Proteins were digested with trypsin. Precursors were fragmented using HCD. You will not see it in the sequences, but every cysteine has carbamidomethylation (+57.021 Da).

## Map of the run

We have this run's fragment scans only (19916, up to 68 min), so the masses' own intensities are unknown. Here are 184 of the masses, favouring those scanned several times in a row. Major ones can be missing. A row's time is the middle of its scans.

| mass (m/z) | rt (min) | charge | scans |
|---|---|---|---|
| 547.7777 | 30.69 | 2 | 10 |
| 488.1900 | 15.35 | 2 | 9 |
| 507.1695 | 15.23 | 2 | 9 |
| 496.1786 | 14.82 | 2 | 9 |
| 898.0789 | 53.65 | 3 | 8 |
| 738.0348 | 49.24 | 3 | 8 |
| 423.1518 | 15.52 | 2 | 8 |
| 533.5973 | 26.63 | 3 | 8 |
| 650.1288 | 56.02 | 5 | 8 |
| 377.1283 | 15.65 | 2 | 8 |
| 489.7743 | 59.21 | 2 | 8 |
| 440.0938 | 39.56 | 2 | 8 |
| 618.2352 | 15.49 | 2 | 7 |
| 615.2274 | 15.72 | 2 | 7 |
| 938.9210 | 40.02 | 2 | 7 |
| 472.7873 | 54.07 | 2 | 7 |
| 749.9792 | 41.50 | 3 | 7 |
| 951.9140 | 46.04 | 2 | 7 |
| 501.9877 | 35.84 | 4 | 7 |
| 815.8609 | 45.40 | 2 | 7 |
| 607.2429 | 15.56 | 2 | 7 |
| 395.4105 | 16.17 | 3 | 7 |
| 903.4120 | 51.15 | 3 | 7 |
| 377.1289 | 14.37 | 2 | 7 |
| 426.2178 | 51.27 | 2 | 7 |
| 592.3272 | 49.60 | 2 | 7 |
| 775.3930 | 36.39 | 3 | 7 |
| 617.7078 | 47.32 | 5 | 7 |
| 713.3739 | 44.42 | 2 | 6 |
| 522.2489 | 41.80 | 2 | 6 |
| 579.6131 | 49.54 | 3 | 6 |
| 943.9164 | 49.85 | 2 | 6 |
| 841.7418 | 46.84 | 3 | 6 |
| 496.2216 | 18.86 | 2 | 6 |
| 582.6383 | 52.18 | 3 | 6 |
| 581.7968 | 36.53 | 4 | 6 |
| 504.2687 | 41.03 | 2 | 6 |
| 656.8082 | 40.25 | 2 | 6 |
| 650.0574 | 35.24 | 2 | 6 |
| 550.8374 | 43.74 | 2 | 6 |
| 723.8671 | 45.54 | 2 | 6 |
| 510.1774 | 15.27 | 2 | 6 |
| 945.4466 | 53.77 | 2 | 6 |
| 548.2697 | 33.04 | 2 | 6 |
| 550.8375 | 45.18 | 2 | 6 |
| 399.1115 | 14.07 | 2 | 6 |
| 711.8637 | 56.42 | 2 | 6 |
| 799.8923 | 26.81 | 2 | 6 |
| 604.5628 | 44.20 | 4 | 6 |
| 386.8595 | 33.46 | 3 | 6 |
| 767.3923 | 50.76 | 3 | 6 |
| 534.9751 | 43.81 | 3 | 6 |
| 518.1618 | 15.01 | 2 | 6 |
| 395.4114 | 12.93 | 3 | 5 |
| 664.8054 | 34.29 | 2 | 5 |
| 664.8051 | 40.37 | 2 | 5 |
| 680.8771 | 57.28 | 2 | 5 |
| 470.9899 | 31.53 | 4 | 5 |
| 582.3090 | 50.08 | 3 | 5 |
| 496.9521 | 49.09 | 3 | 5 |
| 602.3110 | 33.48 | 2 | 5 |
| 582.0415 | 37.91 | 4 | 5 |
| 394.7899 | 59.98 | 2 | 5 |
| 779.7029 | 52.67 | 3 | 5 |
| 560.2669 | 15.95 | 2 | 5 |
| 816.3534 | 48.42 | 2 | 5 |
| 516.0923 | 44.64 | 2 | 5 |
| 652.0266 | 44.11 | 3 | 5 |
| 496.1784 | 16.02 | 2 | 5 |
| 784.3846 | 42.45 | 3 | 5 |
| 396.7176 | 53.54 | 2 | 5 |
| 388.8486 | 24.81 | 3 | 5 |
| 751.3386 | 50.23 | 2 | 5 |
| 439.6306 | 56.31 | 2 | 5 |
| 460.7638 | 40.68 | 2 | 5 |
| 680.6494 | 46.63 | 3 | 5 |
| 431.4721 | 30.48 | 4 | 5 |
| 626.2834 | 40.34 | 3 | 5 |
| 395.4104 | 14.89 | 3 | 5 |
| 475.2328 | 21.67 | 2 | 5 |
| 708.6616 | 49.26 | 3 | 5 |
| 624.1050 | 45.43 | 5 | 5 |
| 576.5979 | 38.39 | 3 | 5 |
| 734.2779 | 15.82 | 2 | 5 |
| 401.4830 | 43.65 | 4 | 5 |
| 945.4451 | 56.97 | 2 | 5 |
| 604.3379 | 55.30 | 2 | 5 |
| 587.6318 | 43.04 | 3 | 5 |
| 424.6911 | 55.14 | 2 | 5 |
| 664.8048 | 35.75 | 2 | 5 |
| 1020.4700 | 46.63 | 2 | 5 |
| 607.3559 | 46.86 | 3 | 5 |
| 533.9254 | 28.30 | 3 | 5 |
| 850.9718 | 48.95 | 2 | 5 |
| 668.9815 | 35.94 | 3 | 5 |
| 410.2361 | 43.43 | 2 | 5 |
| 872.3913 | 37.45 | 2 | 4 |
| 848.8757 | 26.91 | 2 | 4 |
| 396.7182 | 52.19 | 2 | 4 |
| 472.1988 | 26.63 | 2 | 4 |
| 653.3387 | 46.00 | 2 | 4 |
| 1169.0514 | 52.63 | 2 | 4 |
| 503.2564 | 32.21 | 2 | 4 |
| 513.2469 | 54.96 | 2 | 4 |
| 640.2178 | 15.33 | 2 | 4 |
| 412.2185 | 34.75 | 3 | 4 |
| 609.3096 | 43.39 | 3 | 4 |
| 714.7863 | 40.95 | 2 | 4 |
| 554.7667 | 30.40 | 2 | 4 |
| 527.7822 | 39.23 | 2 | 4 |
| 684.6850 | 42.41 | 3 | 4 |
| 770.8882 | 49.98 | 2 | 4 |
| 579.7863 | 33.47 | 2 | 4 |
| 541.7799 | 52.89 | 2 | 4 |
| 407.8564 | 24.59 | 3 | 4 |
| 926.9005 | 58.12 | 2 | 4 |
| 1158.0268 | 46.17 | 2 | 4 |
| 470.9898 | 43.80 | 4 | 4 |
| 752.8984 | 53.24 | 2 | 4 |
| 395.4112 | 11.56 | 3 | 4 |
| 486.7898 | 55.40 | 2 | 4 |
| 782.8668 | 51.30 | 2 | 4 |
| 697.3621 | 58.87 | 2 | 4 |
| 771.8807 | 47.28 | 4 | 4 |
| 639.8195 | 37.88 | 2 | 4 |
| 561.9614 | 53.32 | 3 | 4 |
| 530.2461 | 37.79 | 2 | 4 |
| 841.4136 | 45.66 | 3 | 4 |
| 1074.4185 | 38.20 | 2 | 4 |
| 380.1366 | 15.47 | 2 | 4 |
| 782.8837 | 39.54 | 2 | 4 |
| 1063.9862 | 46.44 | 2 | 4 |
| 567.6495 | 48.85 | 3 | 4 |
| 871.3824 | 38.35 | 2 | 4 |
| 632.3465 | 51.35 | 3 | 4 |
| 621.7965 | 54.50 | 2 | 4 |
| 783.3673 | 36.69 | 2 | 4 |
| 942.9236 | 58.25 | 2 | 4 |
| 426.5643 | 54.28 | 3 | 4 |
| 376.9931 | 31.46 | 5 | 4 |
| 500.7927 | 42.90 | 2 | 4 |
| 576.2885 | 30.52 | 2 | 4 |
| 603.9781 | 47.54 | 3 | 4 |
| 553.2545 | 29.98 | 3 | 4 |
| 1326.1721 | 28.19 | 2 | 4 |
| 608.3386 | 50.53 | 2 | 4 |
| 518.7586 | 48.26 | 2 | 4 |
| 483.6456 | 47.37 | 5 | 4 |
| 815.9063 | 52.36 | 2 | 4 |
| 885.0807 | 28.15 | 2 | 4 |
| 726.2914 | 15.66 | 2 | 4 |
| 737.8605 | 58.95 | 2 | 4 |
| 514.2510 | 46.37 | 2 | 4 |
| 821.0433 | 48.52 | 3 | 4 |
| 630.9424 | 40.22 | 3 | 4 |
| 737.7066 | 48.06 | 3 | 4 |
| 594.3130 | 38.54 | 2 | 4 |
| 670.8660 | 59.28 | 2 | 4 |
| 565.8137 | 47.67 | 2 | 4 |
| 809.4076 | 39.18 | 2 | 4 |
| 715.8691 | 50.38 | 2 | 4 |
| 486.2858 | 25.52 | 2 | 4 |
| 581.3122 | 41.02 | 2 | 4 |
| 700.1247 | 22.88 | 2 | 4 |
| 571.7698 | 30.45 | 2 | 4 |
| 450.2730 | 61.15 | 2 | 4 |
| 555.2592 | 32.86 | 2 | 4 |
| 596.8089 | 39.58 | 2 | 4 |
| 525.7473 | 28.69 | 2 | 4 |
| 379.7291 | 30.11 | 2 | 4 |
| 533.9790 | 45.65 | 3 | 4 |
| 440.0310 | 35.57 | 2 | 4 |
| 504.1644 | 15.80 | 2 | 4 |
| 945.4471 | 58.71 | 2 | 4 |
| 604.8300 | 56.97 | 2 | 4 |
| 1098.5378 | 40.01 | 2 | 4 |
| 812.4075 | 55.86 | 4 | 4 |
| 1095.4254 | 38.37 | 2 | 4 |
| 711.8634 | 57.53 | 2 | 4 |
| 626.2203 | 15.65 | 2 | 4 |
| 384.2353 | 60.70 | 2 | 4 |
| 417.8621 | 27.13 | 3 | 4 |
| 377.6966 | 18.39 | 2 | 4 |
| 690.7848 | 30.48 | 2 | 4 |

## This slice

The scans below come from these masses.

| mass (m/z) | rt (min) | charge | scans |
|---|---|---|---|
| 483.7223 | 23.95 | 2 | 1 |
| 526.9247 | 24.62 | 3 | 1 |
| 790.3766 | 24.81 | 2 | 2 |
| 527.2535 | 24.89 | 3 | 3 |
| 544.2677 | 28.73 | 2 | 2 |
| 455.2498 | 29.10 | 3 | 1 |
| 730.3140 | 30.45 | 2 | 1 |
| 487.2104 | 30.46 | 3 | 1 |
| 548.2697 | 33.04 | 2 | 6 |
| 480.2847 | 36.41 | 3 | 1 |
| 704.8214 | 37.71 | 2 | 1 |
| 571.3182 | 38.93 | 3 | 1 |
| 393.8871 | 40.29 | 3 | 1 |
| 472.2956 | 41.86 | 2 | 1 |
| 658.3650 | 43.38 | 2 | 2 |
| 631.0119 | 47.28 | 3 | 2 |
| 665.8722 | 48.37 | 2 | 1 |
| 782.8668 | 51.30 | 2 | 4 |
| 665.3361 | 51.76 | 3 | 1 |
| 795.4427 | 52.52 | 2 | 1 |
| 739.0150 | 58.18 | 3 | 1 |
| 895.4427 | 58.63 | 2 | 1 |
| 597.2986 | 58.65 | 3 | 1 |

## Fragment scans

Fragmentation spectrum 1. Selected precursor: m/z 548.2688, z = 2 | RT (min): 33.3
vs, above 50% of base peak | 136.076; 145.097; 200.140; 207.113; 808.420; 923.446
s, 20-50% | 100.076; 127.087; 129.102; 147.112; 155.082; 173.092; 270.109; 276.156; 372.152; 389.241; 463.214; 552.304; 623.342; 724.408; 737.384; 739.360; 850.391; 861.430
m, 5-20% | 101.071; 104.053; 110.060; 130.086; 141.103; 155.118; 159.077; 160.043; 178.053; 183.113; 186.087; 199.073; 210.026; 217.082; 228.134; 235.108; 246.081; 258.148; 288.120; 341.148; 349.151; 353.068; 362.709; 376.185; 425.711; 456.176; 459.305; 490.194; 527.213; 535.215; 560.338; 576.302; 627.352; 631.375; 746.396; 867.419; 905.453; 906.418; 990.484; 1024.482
Peak identities:
147.112: y1
276.156: y2
389.241: y3
552.304: y4
623.342: y5
737.384: y6
808.420: y7
923.446: y8
1024.482: y9
173.092: b2
288.120: b3
129.102: y1-H2O
130.086: y1-NH3
258.148: y2-H2O
906.418: y8-NH3
155.082: b2-H2O
270.109: b3-H2O
341.148: b4-H2O
456.176: b5-NH3
527.213: b6-NH3
145.097: a2
186.087: int. AN
199.073: int. TD-H2O
207.113: int. AY-CO
217.082: int. TD
235.108: int. AY
349.151: int. NAY
372.152: int. DANA
136.076: imm. Y
Best hit: ATDANAYLEK
Est. probability: 99%

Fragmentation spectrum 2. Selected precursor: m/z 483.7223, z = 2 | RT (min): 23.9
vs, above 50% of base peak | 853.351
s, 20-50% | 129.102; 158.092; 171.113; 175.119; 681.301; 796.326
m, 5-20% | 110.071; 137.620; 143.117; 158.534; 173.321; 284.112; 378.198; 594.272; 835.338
Peak identities:
378.198: y4
594.272: y6
681.301: y7
796.326: y8
853.351: y9
171.113: b2
129.102: y1-H2O
835.338: y9-H2O
143.117: a2
Best hit: LGDSSEGSSK
Est. probability: 99%

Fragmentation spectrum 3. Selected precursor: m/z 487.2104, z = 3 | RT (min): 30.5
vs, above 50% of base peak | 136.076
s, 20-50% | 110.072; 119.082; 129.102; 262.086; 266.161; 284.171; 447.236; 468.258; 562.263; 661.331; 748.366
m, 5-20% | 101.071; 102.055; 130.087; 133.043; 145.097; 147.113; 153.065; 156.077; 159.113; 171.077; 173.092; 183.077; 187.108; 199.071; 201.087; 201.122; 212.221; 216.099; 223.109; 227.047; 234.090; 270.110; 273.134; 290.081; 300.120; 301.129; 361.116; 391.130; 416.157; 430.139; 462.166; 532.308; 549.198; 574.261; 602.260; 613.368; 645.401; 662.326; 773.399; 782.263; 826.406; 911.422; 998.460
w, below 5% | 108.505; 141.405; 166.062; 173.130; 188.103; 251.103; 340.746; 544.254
Peak identities:
147.113: y1
284.171: y2
447.236: y3
562.263: y4
661.331: y5
748.366: y6
911.422: y7
998.460: y8
262.086: b2
391.130: b3
462.166: b4
549.198: b5
129.102: y1-H2O
130.087: y1-NH3
266.161: y2-H2O
544.254: y4-H2O
234.090: a2
159.113: int. SV-CO
173.092: int. EA-CO
183.077: int. EA-H2O
187.108: int. SV
201.087: int. EA
223.109: int. SY-CO
251.103: int. SY
273.134: int. YH-CO
290.081: int. CE
301.129: int. YH
361.116: int. CEA
416.157: int. DYH
102.055: imm. E
110.072: imm. H
133.043: imm. C(cam)
136.076: imm. Y
Best hit: TCEASYSVDYHK
Est. probability: 99%

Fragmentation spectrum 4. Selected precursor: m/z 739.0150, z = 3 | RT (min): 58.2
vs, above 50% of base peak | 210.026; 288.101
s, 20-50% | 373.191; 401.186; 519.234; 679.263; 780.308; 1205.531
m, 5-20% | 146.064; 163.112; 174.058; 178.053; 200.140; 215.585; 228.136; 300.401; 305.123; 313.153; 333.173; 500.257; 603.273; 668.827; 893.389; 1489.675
Peak identities:
519.234: y4
679.263: y5
780.308: y6
893.389: y7
1205.531: y10
603.273: y10 2+
174.058: b1
288.101: b2
401.186: b3
500.257: b4
146.064: a1
373.191: a3
200.140: int. NI-CO
228.136: int. NI
Best hit: (+42.01)-MNIVQVGPEPSQITCPSCR
Est. probability: 99%

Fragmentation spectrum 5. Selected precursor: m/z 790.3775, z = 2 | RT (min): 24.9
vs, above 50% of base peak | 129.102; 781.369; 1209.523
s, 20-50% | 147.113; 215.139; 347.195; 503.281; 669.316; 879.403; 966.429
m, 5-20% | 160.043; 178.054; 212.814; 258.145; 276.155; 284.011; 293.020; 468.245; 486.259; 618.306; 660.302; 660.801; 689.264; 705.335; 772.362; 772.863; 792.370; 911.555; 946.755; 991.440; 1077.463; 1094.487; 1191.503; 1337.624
Peak identities:
147.113: y1
276.155: y2
347.195: y3
503.281: y5
618.306: y6
705.335: y7
792.370: y8
879.403: y9
966.429: y10
1094.487: y11
1209.523: y12
1337.624: y13
669.316: y13 2+
486.259: b4
1077.463: b10
129.102: y1-H2O
258.145: y2-H2O
1191.503: y12-H2O
660.302: y13-H2O 2+
660.801: y13-NH3 2+
468.245: b4-H2O
215.139: a2
781.369: precursor-H2O 2+
Best hit: EIKDQSSSSN(+0.98)GVAEK
Est. probability: 99%

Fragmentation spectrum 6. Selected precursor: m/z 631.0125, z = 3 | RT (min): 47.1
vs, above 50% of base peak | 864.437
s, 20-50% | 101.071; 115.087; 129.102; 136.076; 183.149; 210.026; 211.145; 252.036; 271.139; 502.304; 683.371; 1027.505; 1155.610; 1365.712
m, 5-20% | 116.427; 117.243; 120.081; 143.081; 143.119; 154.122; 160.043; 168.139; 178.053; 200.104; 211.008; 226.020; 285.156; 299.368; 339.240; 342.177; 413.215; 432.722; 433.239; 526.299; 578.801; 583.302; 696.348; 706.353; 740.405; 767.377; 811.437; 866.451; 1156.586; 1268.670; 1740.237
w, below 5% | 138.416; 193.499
Peak identities:
696.348: y5
767.377: y6
864.437: y7
432.722: y7 2+
1027.505: y8
1155.610: y9
1268.670: y10
683.371: y11 2+
143.081: b2
271.139: b3
342.177: b4
413.215: b5
526.299: b6
115.087: a2
183.149: int. IP-CO
200.104: int. AQ
211.145: int. IP
339.240: int. PIK
502.304: int. PIKY
101.071: imm. Q
120.081: imm. F
136.076: imm. Y
Best hit: AAQAAIPIKYPANYRPF
Est. probability: 99%

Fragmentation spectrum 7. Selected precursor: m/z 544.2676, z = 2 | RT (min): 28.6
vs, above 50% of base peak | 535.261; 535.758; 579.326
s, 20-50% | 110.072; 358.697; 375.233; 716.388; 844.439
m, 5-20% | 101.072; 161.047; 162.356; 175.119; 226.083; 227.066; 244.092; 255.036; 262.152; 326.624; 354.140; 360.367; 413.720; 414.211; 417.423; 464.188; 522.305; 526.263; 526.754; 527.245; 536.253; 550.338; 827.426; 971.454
Peak identities:
175.119: y1
262.152: y2
375.233: y3
522.305: y4
579.326: y5
716.388: y6
358.697: y6 2+
844.439: y7
244.092: b2
827.426: y7-NH3
413.720: y7-H2O 2+
414.211: y7-NH3 2+
226.083: b2-H2O
227.066: b2-NH3
354.140: b3-H2O
101.072: a1
535.261: precursor-H2O 2+
535.758: precursor-NH3 2+
110.072: imm. H
Best hit: QDQHGFISR
Est. probability: 99%

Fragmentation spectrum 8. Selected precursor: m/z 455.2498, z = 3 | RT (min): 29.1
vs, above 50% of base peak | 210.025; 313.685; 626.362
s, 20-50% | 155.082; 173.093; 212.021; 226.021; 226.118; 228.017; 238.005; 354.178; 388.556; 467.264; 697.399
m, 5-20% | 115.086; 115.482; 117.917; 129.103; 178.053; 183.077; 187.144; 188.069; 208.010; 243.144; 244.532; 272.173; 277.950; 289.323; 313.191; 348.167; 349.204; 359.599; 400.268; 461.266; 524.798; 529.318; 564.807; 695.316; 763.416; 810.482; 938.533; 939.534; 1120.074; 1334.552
Peak identities:
272.173: y2
400.268: y3
626.362: y5
313.685: y5 2+
697.399: y6
349.204: y6 2+
810.482: y7
938.533: y8
388.556: y10 3+
461.266: y8-NH3 2+
524.798: y9-H2O 2+
183.077: b2-H2O
173.093: a2
354.178: int. PQQ
467.264: int. PQQL
939.534: y8 isotope
Best hit: EAPQQLAPEKPR
Est. probability: 99%

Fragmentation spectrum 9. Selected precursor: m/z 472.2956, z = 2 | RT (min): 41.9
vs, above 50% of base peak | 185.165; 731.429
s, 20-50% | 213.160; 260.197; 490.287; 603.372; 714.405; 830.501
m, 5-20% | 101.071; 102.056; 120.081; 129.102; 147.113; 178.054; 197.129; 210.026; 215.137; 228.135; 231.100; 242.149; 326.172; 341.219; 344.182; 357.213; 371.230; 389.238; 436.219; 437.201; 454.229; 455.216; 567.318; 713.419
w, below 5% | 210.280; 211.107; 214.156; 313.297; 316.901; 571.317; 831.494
Peak identities:
147.113: y1
260.197: y2
389.238: y3
490.287: y4
603.372: y5
731.429: y6
830.501: y7
213.160: b2
341.219: b3
129.102: y1-H2O
371.230: y3-H2O
713.419: y6-H2O
714.405: y6-NH3
357.213: y6-H2O 2+
185.165: a2
197.129: int. LT-H2O
214.156: int. QL-CO
215.137: int. LT
228.135: int. VQ
231.100: int. TE
242.149: int. QL
326.172: int. LTE-H2O
344.182: int. LTE
101.071: imm. Q
102.056: imm. E
Best hit: IVQLTELK
Est. probability: 99%

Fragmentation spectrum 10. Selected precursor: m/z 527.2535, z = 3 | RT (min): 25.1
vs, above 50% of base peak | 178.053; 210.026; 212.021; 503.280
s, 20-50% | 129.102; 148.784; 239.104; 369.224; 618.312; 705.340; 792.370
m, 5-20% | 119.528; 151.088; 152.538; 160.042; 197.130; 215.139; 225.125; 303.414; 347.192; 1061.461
The same neutral mass as scan 5, in a different charge state and at about the same time. Recurring here: that scan's y3, y5, y6, y7 and y8.
Peak identities:
347.192: y3
503.280: y5
618.312: y6
705.340: y7
792.370: y8
129.102: y1-H2O
225.125: b2-H2O
215.139: a2
Best hit: EIKDQSSSSN(+0.98)GVAEK
Est. probability: 90%

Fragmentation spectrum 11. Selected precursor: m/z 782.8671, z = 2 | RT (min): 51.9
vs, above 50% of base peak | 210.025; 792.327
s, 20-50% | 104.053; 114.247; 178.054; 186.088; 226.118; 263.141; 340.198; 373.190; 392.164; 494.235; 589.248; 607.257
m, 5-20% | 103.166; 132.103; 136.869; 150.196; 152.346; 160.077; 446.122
Peak identities: -
Best hit: unidentified

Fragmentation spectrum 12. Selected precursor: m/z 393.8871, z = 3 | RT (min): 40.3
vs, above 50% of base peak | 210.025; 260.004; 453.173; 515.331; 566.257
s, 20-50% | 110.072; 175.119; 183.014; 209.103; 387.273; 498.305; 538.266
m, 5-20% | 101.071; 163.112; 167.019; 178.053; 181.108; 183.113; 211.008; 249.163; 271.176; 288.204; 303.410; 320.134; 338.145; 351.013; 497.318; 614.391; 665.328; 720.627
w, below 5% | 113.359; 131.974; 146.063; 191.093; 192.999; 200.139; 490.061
Peak identities:
175.119: y1
288.204: y2
387.273: y3
515.331: y4
614.391: y5
209.103: b2
338.145: b3
453.173: b4
566.257: b5
665.328: b6
271.176: y2-NH3
497.318: y4-H2O
498.305: y4-NH3
191.093: b2-H2O
320.134: b3-H2O
181.108: a2
538.266: a5
101.071: imm. Q
110.072: imm. H
Best hit: HAEDLVQVLR
Est. probability: 99%

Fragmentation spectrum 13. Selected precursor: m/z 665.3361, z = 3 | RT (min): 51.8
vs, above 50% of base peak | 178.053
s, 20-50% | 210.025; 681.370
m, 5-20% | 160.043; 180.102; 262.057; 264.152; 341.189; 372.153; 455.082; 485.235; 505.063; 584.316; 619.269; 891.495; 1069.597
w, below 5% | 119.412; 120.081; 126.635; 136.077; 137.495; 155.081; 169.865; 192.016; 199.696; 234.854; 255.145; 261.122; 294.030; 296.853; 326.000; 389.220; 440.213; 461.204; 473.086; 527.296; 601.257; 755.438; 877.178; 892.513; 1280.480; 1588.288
Peak identities:
527.296: y5
264.152: y5 2+
584.316: y6
681.370: y7
341.189: y7 2+
372.153: b4
485.235: b5
255.145: y2-NH3
389.220: y8-NH3 2+
619.269: int. PTAFSD
120.081: imm. F
Best hit: ADANIPTAFSDPLPGPSAPR
Est. probability: 90%

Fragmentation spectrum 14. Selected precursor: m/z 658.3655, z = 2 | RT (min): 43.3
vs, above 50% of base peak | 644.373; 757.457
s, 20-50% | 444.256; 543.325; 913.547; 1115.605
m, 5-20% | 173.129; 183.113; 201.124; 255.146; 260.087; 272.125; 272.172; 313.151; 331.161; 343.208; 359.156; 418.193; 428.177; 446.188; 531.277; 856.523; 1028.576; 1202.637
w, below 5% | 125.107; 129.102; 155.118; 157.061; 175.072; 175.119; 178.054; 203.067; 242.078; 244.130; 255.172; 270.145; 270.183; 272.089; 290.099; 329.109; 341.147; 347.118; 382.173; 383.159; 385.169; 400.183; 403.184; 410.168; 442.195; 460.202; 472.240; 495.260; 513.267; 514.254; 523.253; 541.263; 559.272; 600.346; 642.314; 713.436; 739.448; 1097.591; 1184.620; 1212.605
Peak identities:
175.119: y1
272.172: y2
343.208: y3
444.256: y4
543.325: y5
644.373: y6
757.457: y7
856.523: y8
913.547: y9
1028.576: y10
1115.605: y11
1202.637: y12
201.124: b2
403.184: b4
460.202: b5
559.272: b6
255.146: y2-NH3
739.448: y7-H2O
1097.591: y11-H2O
1184.620: y12-H2O
183.113: b2-H2O
270.145: b3-H2O
385.169: b4-H2O
442.195: b5-H2O
541.263: b6-H2O
173.129: a2
531.277: a6
157.061: int. SS-H2O
175.072: int. SS
203.067: int. SD
242.078: int. SDG-H2O
260.087: int. SDG
270.183: int. GVL
272.089: int. SSD-H2O
272.125: int. DGV
290.099: int. SSD
347.118: int. SSDG
359.156: int. SDGV
Best hit: LSSDGVLTVTAPR
Est. probability: 99%

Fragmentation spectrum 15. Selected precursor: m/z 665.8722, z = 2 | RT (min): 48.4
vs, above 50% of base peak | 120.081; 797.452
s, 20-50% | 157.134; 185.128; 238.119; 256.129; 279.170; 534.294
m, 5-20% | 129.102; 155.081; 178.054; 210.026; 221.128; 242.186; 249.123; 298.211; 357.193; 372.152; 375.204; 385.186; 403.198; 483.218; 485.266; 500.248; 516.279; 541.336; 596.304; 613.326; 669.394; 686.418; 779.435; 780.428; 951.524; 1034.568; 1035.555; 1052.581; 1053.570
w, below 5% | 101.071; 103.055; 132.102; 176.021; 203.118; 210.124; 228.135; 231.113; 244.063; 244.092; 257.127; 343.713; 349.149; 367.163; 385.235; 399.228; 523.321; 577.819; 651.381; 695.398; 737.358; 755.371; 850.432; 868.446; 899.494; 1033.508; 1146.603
Peak identities:
132.102: y1
279.170: y2
534.294: y5
1146.603: y10
185.128: b2
298.211: b3
541.336: b5
669.394: b6
797.452: b7
399.228: b7 2+
951.524: b9
1052.581: b10
516.279: y5-H2O
523.321: b5-H2O
651.381: b6-H2O
779.435: b7-H2O
780.428: b7-NH3
1034.568: b10-H2O
1035.555: b10-NH3
157.134: a2
155.081: int. PG
221.128: int. TF-CO
231.113: int. TF-H2O
238.119: int. PGT-H2O
242.186: int. LK
244.092: int. DQ
249.123: int. TF
256.129: int. PGT
372.152: int. DQQ
403.198: int. PGTF
500.248: int. KDQQ
101.071: imm. Q
120.081: imm. F
Best hit: ALLKDQQPGTFL
Est. probability: 99%

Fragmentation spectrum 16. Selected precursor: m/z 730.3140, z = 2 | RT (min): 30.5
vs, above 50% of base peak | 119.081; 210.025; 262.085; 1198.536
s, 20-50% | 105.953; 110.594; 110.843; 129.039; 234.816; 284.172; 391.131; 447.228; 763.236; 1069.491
The same neutral mass as scan 3, at another charge and at about the same time. Shared peaks include scan 3's b2, b3, y2 and y3.
Peak identities:
284.172: y2
447.228: y3
1069.491: y9
1198.536: y10
262.085: b2
391.131: b3
Best hit: TCEASYSVDYHK
Est. probability: 90%

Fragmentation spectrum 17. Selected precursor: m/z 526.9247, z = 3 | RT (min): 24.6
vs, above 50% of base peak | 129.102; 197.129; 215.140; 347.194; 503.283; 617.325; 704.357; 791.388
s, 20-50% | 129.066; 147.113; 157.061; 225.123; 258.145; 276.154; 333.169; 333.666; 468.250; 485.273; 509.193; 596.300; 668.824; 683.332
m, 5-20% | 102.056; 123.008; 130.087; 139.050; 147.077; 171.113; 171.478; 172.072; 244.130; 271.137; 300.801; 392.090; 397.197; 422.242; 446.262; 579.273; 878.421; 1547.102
Relative to scan 10, the neutral mass is about 0.99 Da lighter. The peaks in common include that scan's y3 and y5. Shifted by that mass: scan 10's y6 to 617.325, y7 to 704.357, y8 to 791.388.
Peak identities:
147.113: y1
276.154: y2
347.194: y3
446.262: y4
503.283: y5
617.325: y6
704.357: y7
791.388: y8
878.421: y9
668.824: y13 2+
129.102: y1-H2O
130.087: y1-NH3
258.145: y2-H2O
485.273: y5-H2O
225.123: b2-H2O
468.250: b4-H2O
596.300: b5-H2O
683.332: b6-H2O
102.056: a1
215.140: a2
171.113: int. VA
172.072: int. NG
244.130: int. KD
Best hit: EIKDQSSSSNGVAEK
Est. probability: 99%

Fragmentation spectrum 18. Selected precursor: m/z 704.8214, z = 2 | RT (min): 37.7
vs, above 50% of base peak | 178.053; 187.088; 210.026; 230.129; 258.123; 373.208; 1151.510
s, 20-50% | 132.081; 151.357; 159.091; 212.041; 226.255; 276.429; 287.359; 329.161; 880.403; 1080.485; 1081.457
Peak identities:
373.208: y3
880.403: y7
1080.485: y9
258.123: b2
329.161: b3
230.129: a2
159.091: imm. W
Best hit: AWAAETNYEPEK
Est. probability: 90%

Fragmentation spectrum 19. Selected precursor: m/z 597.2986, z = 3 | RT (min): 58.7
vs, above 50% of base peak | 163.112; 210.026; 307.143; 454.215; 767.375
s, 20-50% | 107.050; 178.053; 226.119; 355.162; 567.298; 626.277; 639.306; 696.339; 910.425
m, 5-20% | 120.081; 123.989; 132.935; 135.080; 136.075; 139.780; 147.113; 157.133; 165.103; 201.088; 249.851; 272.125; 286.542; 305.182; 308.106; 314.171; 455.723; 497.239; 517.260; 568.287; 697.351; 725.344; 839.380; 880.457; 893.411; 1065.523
Peak identities:
147.113: y1
307.143: y2
454.215: y3
567.298: y4
696.339: y5
767.375: y6
880.457: y7
272.125: b3
497.239: b5
626.277: b6
725.344: b7
839.380: b8
910.425: b9
893.411: b9-NH3
697.351: a7
201.088: int. AE
226.119: int. PQ
308.106: int. FC
314.171: int. IAE
355.162: int. PQE
639.306: int. PQEVNA
120.081: imm. F
Best hit: VGDPQEVNAIAELFCK
Est. probability: 99%

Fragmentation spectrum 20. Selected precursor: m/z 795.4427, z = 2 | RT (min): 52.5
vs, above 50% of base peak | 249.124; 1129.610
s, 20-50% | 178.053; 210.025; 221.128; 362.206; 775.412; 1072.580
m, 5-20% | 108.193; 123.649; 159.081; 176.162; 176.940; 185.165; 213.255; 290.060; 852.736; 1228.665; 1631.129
Peak identities:
775.412: y7
1072.580: y10
1129.610: y11
1228.665: y12
249.124: b2
362.206: b3
221.128: a2
Best hit: TFLVGPTVGETIEVK
Est. probability: 90%

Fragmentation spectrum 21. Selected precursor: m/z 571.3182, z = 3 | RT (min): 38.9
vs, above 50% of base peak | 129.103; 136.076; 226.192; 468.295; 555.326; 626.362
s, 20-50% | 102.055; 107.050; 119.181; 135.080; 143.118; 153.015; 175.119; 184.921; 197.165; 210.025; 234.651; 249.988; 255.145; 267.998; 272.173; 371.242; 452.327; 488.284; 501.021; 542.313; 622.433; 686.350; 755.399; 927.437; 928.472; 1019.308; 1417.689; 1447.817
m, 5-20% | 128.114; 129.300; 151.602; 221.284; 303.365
Peak identities:
175.119: y1
371.242: y3
468.295: y4
234.651: y4 2+
555.326: y5
626.362: y6
755.399: y7
622.433: b6
143.118: a2
452.327: int. KPIL
102.055: imm. E
136.076: imm. Y
Best hit: AVKPILYGDEASPPVR
Est. probability: 99%

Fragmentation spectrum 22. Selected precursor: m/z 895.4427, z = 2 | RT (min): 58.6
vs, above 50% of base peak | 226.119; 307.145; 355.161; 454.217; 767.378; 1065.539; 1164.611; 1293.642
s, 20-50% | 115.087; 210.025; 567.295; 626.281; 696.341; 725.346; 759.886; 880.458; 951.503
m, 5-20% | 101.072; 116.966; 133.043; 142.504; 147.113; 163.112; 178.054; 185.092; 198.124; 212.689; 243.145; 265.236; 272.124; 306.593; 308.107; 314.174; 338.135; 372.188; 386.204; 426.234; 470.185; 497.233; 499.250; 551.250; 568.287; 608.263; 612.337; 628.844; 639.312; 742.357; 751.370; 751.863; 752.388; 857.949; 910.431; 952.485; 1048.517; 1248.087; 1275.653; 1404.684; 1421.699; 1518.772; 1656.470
The same neutral mass as scan 19, at another charge and at about the same time. The peaks in common include scan 19's b9, y1, y2, y3, y4, y5, y6 and y7.
Peak identities:
147.113: y1
307.145: y2
454.217: y3
567.295: y4
696.341: y5
767.378: y6
880.458: y7
951.503: y8
1065.539: y9
1164.611: y10
1293.642: y11
1421.699: y12
1518.772: y13
759.886: y13 2+
272.124: b3
497.233: b5
626.281: b6
725.346: b7
910.431: b9
1048.517: y9-NH3
1275.653: y11-H2O
1404.684: y12-NH3
751.370: y13-NH3 2+
608.263: b6-H2O
198.124: int. PQ-CO
226.119: int. PQ
308.107: int. FC
314.174: int. IAE
355.161: int. PQE
639.312: int. PQEVNA
101.072: imm. Q
133.043: imm. C(cam)
Best hit: VGDPQEVNAIAELFCK
Est. probability: 99%

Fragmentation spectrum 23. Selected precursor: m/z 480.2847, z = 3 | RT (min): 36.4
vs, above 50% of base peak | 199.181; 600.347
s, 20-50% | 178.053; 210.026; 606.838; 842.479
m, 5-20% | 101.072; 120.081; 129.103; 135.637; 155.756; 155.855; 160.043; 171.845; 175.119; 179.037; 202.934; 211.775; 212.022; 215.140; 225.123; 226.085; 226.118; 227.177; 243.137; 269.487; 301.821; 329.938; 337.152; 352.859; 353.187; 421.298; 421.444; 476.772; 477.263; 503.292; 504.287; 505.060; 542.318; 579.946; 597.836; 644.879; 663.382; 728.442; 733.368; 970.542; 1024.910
Peak identities:
175.119: y1
503.292: y4
600.347: y5
728.442: y6
842.479: y7
970.542: y8
542.318: y9 2+
606.838: y10 2+
663.382: y11 2+
227.177: b2
476.772: y8-H2O 2+
477.263: y8-NH3 2+
597.836: y10-H2O 2+
199.181: a2
101.072: imm. Q
Best hit: LLELQNKPTNIR
Est. probability: 99%

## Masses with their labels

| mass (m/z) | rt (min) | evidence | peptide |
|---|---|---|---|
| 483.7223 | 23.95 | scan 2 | LGDSSEGSSK |
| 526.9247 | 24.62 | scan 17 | EIKDQSSSSNGVAEK |
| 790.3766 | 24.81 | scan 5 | EIKDQSSSSN(+0.98)GVAEK |
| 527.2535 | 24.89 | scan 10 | EIKDQSSSSN(+0.98)GVAEK |
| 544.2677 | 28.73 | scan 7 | QDQHGFISR |
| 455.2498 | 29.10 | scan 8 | EAPQQLAPEKPR |
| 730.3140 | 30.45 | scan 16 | TCEASYSVDYHK |
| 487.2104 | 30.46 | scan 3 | TCEASYSVDYHK |
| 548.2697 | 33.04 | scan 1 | ATDANAYLEK |
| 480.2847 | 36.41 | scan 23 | LLELQNKPTNIR |
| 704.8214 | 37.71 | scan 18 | AWAAETNYEPEK |
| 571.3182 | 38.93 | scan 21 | AVKPILYGDEASPPVR |
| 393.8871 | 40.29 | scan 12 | HAEDLVQVLR |
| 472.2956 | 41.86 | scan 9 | IVQLTELK |
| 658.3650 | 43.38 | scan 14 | LSSDGVLTVTAPR |
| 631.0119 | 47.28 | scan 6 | AAQAAIPIKYPANYRPF |
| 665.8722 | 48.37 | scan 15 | ALLKDQQPGTFL |
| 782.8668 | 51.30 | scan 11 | no label |
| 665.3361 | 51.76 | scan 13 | ADANIPTAFSDPLPGPSAPR |
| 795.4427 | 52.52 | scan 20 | TFLVGPTVGETIEVK |
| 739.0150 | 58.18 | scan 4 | (+42.01)-MNIVQVGPEPSQITCPSCR |
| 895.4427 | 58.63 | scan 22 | VGDPQEVNAIAELFCK |
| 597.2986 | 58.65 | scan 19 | VGDPQEVNAIAELFCK |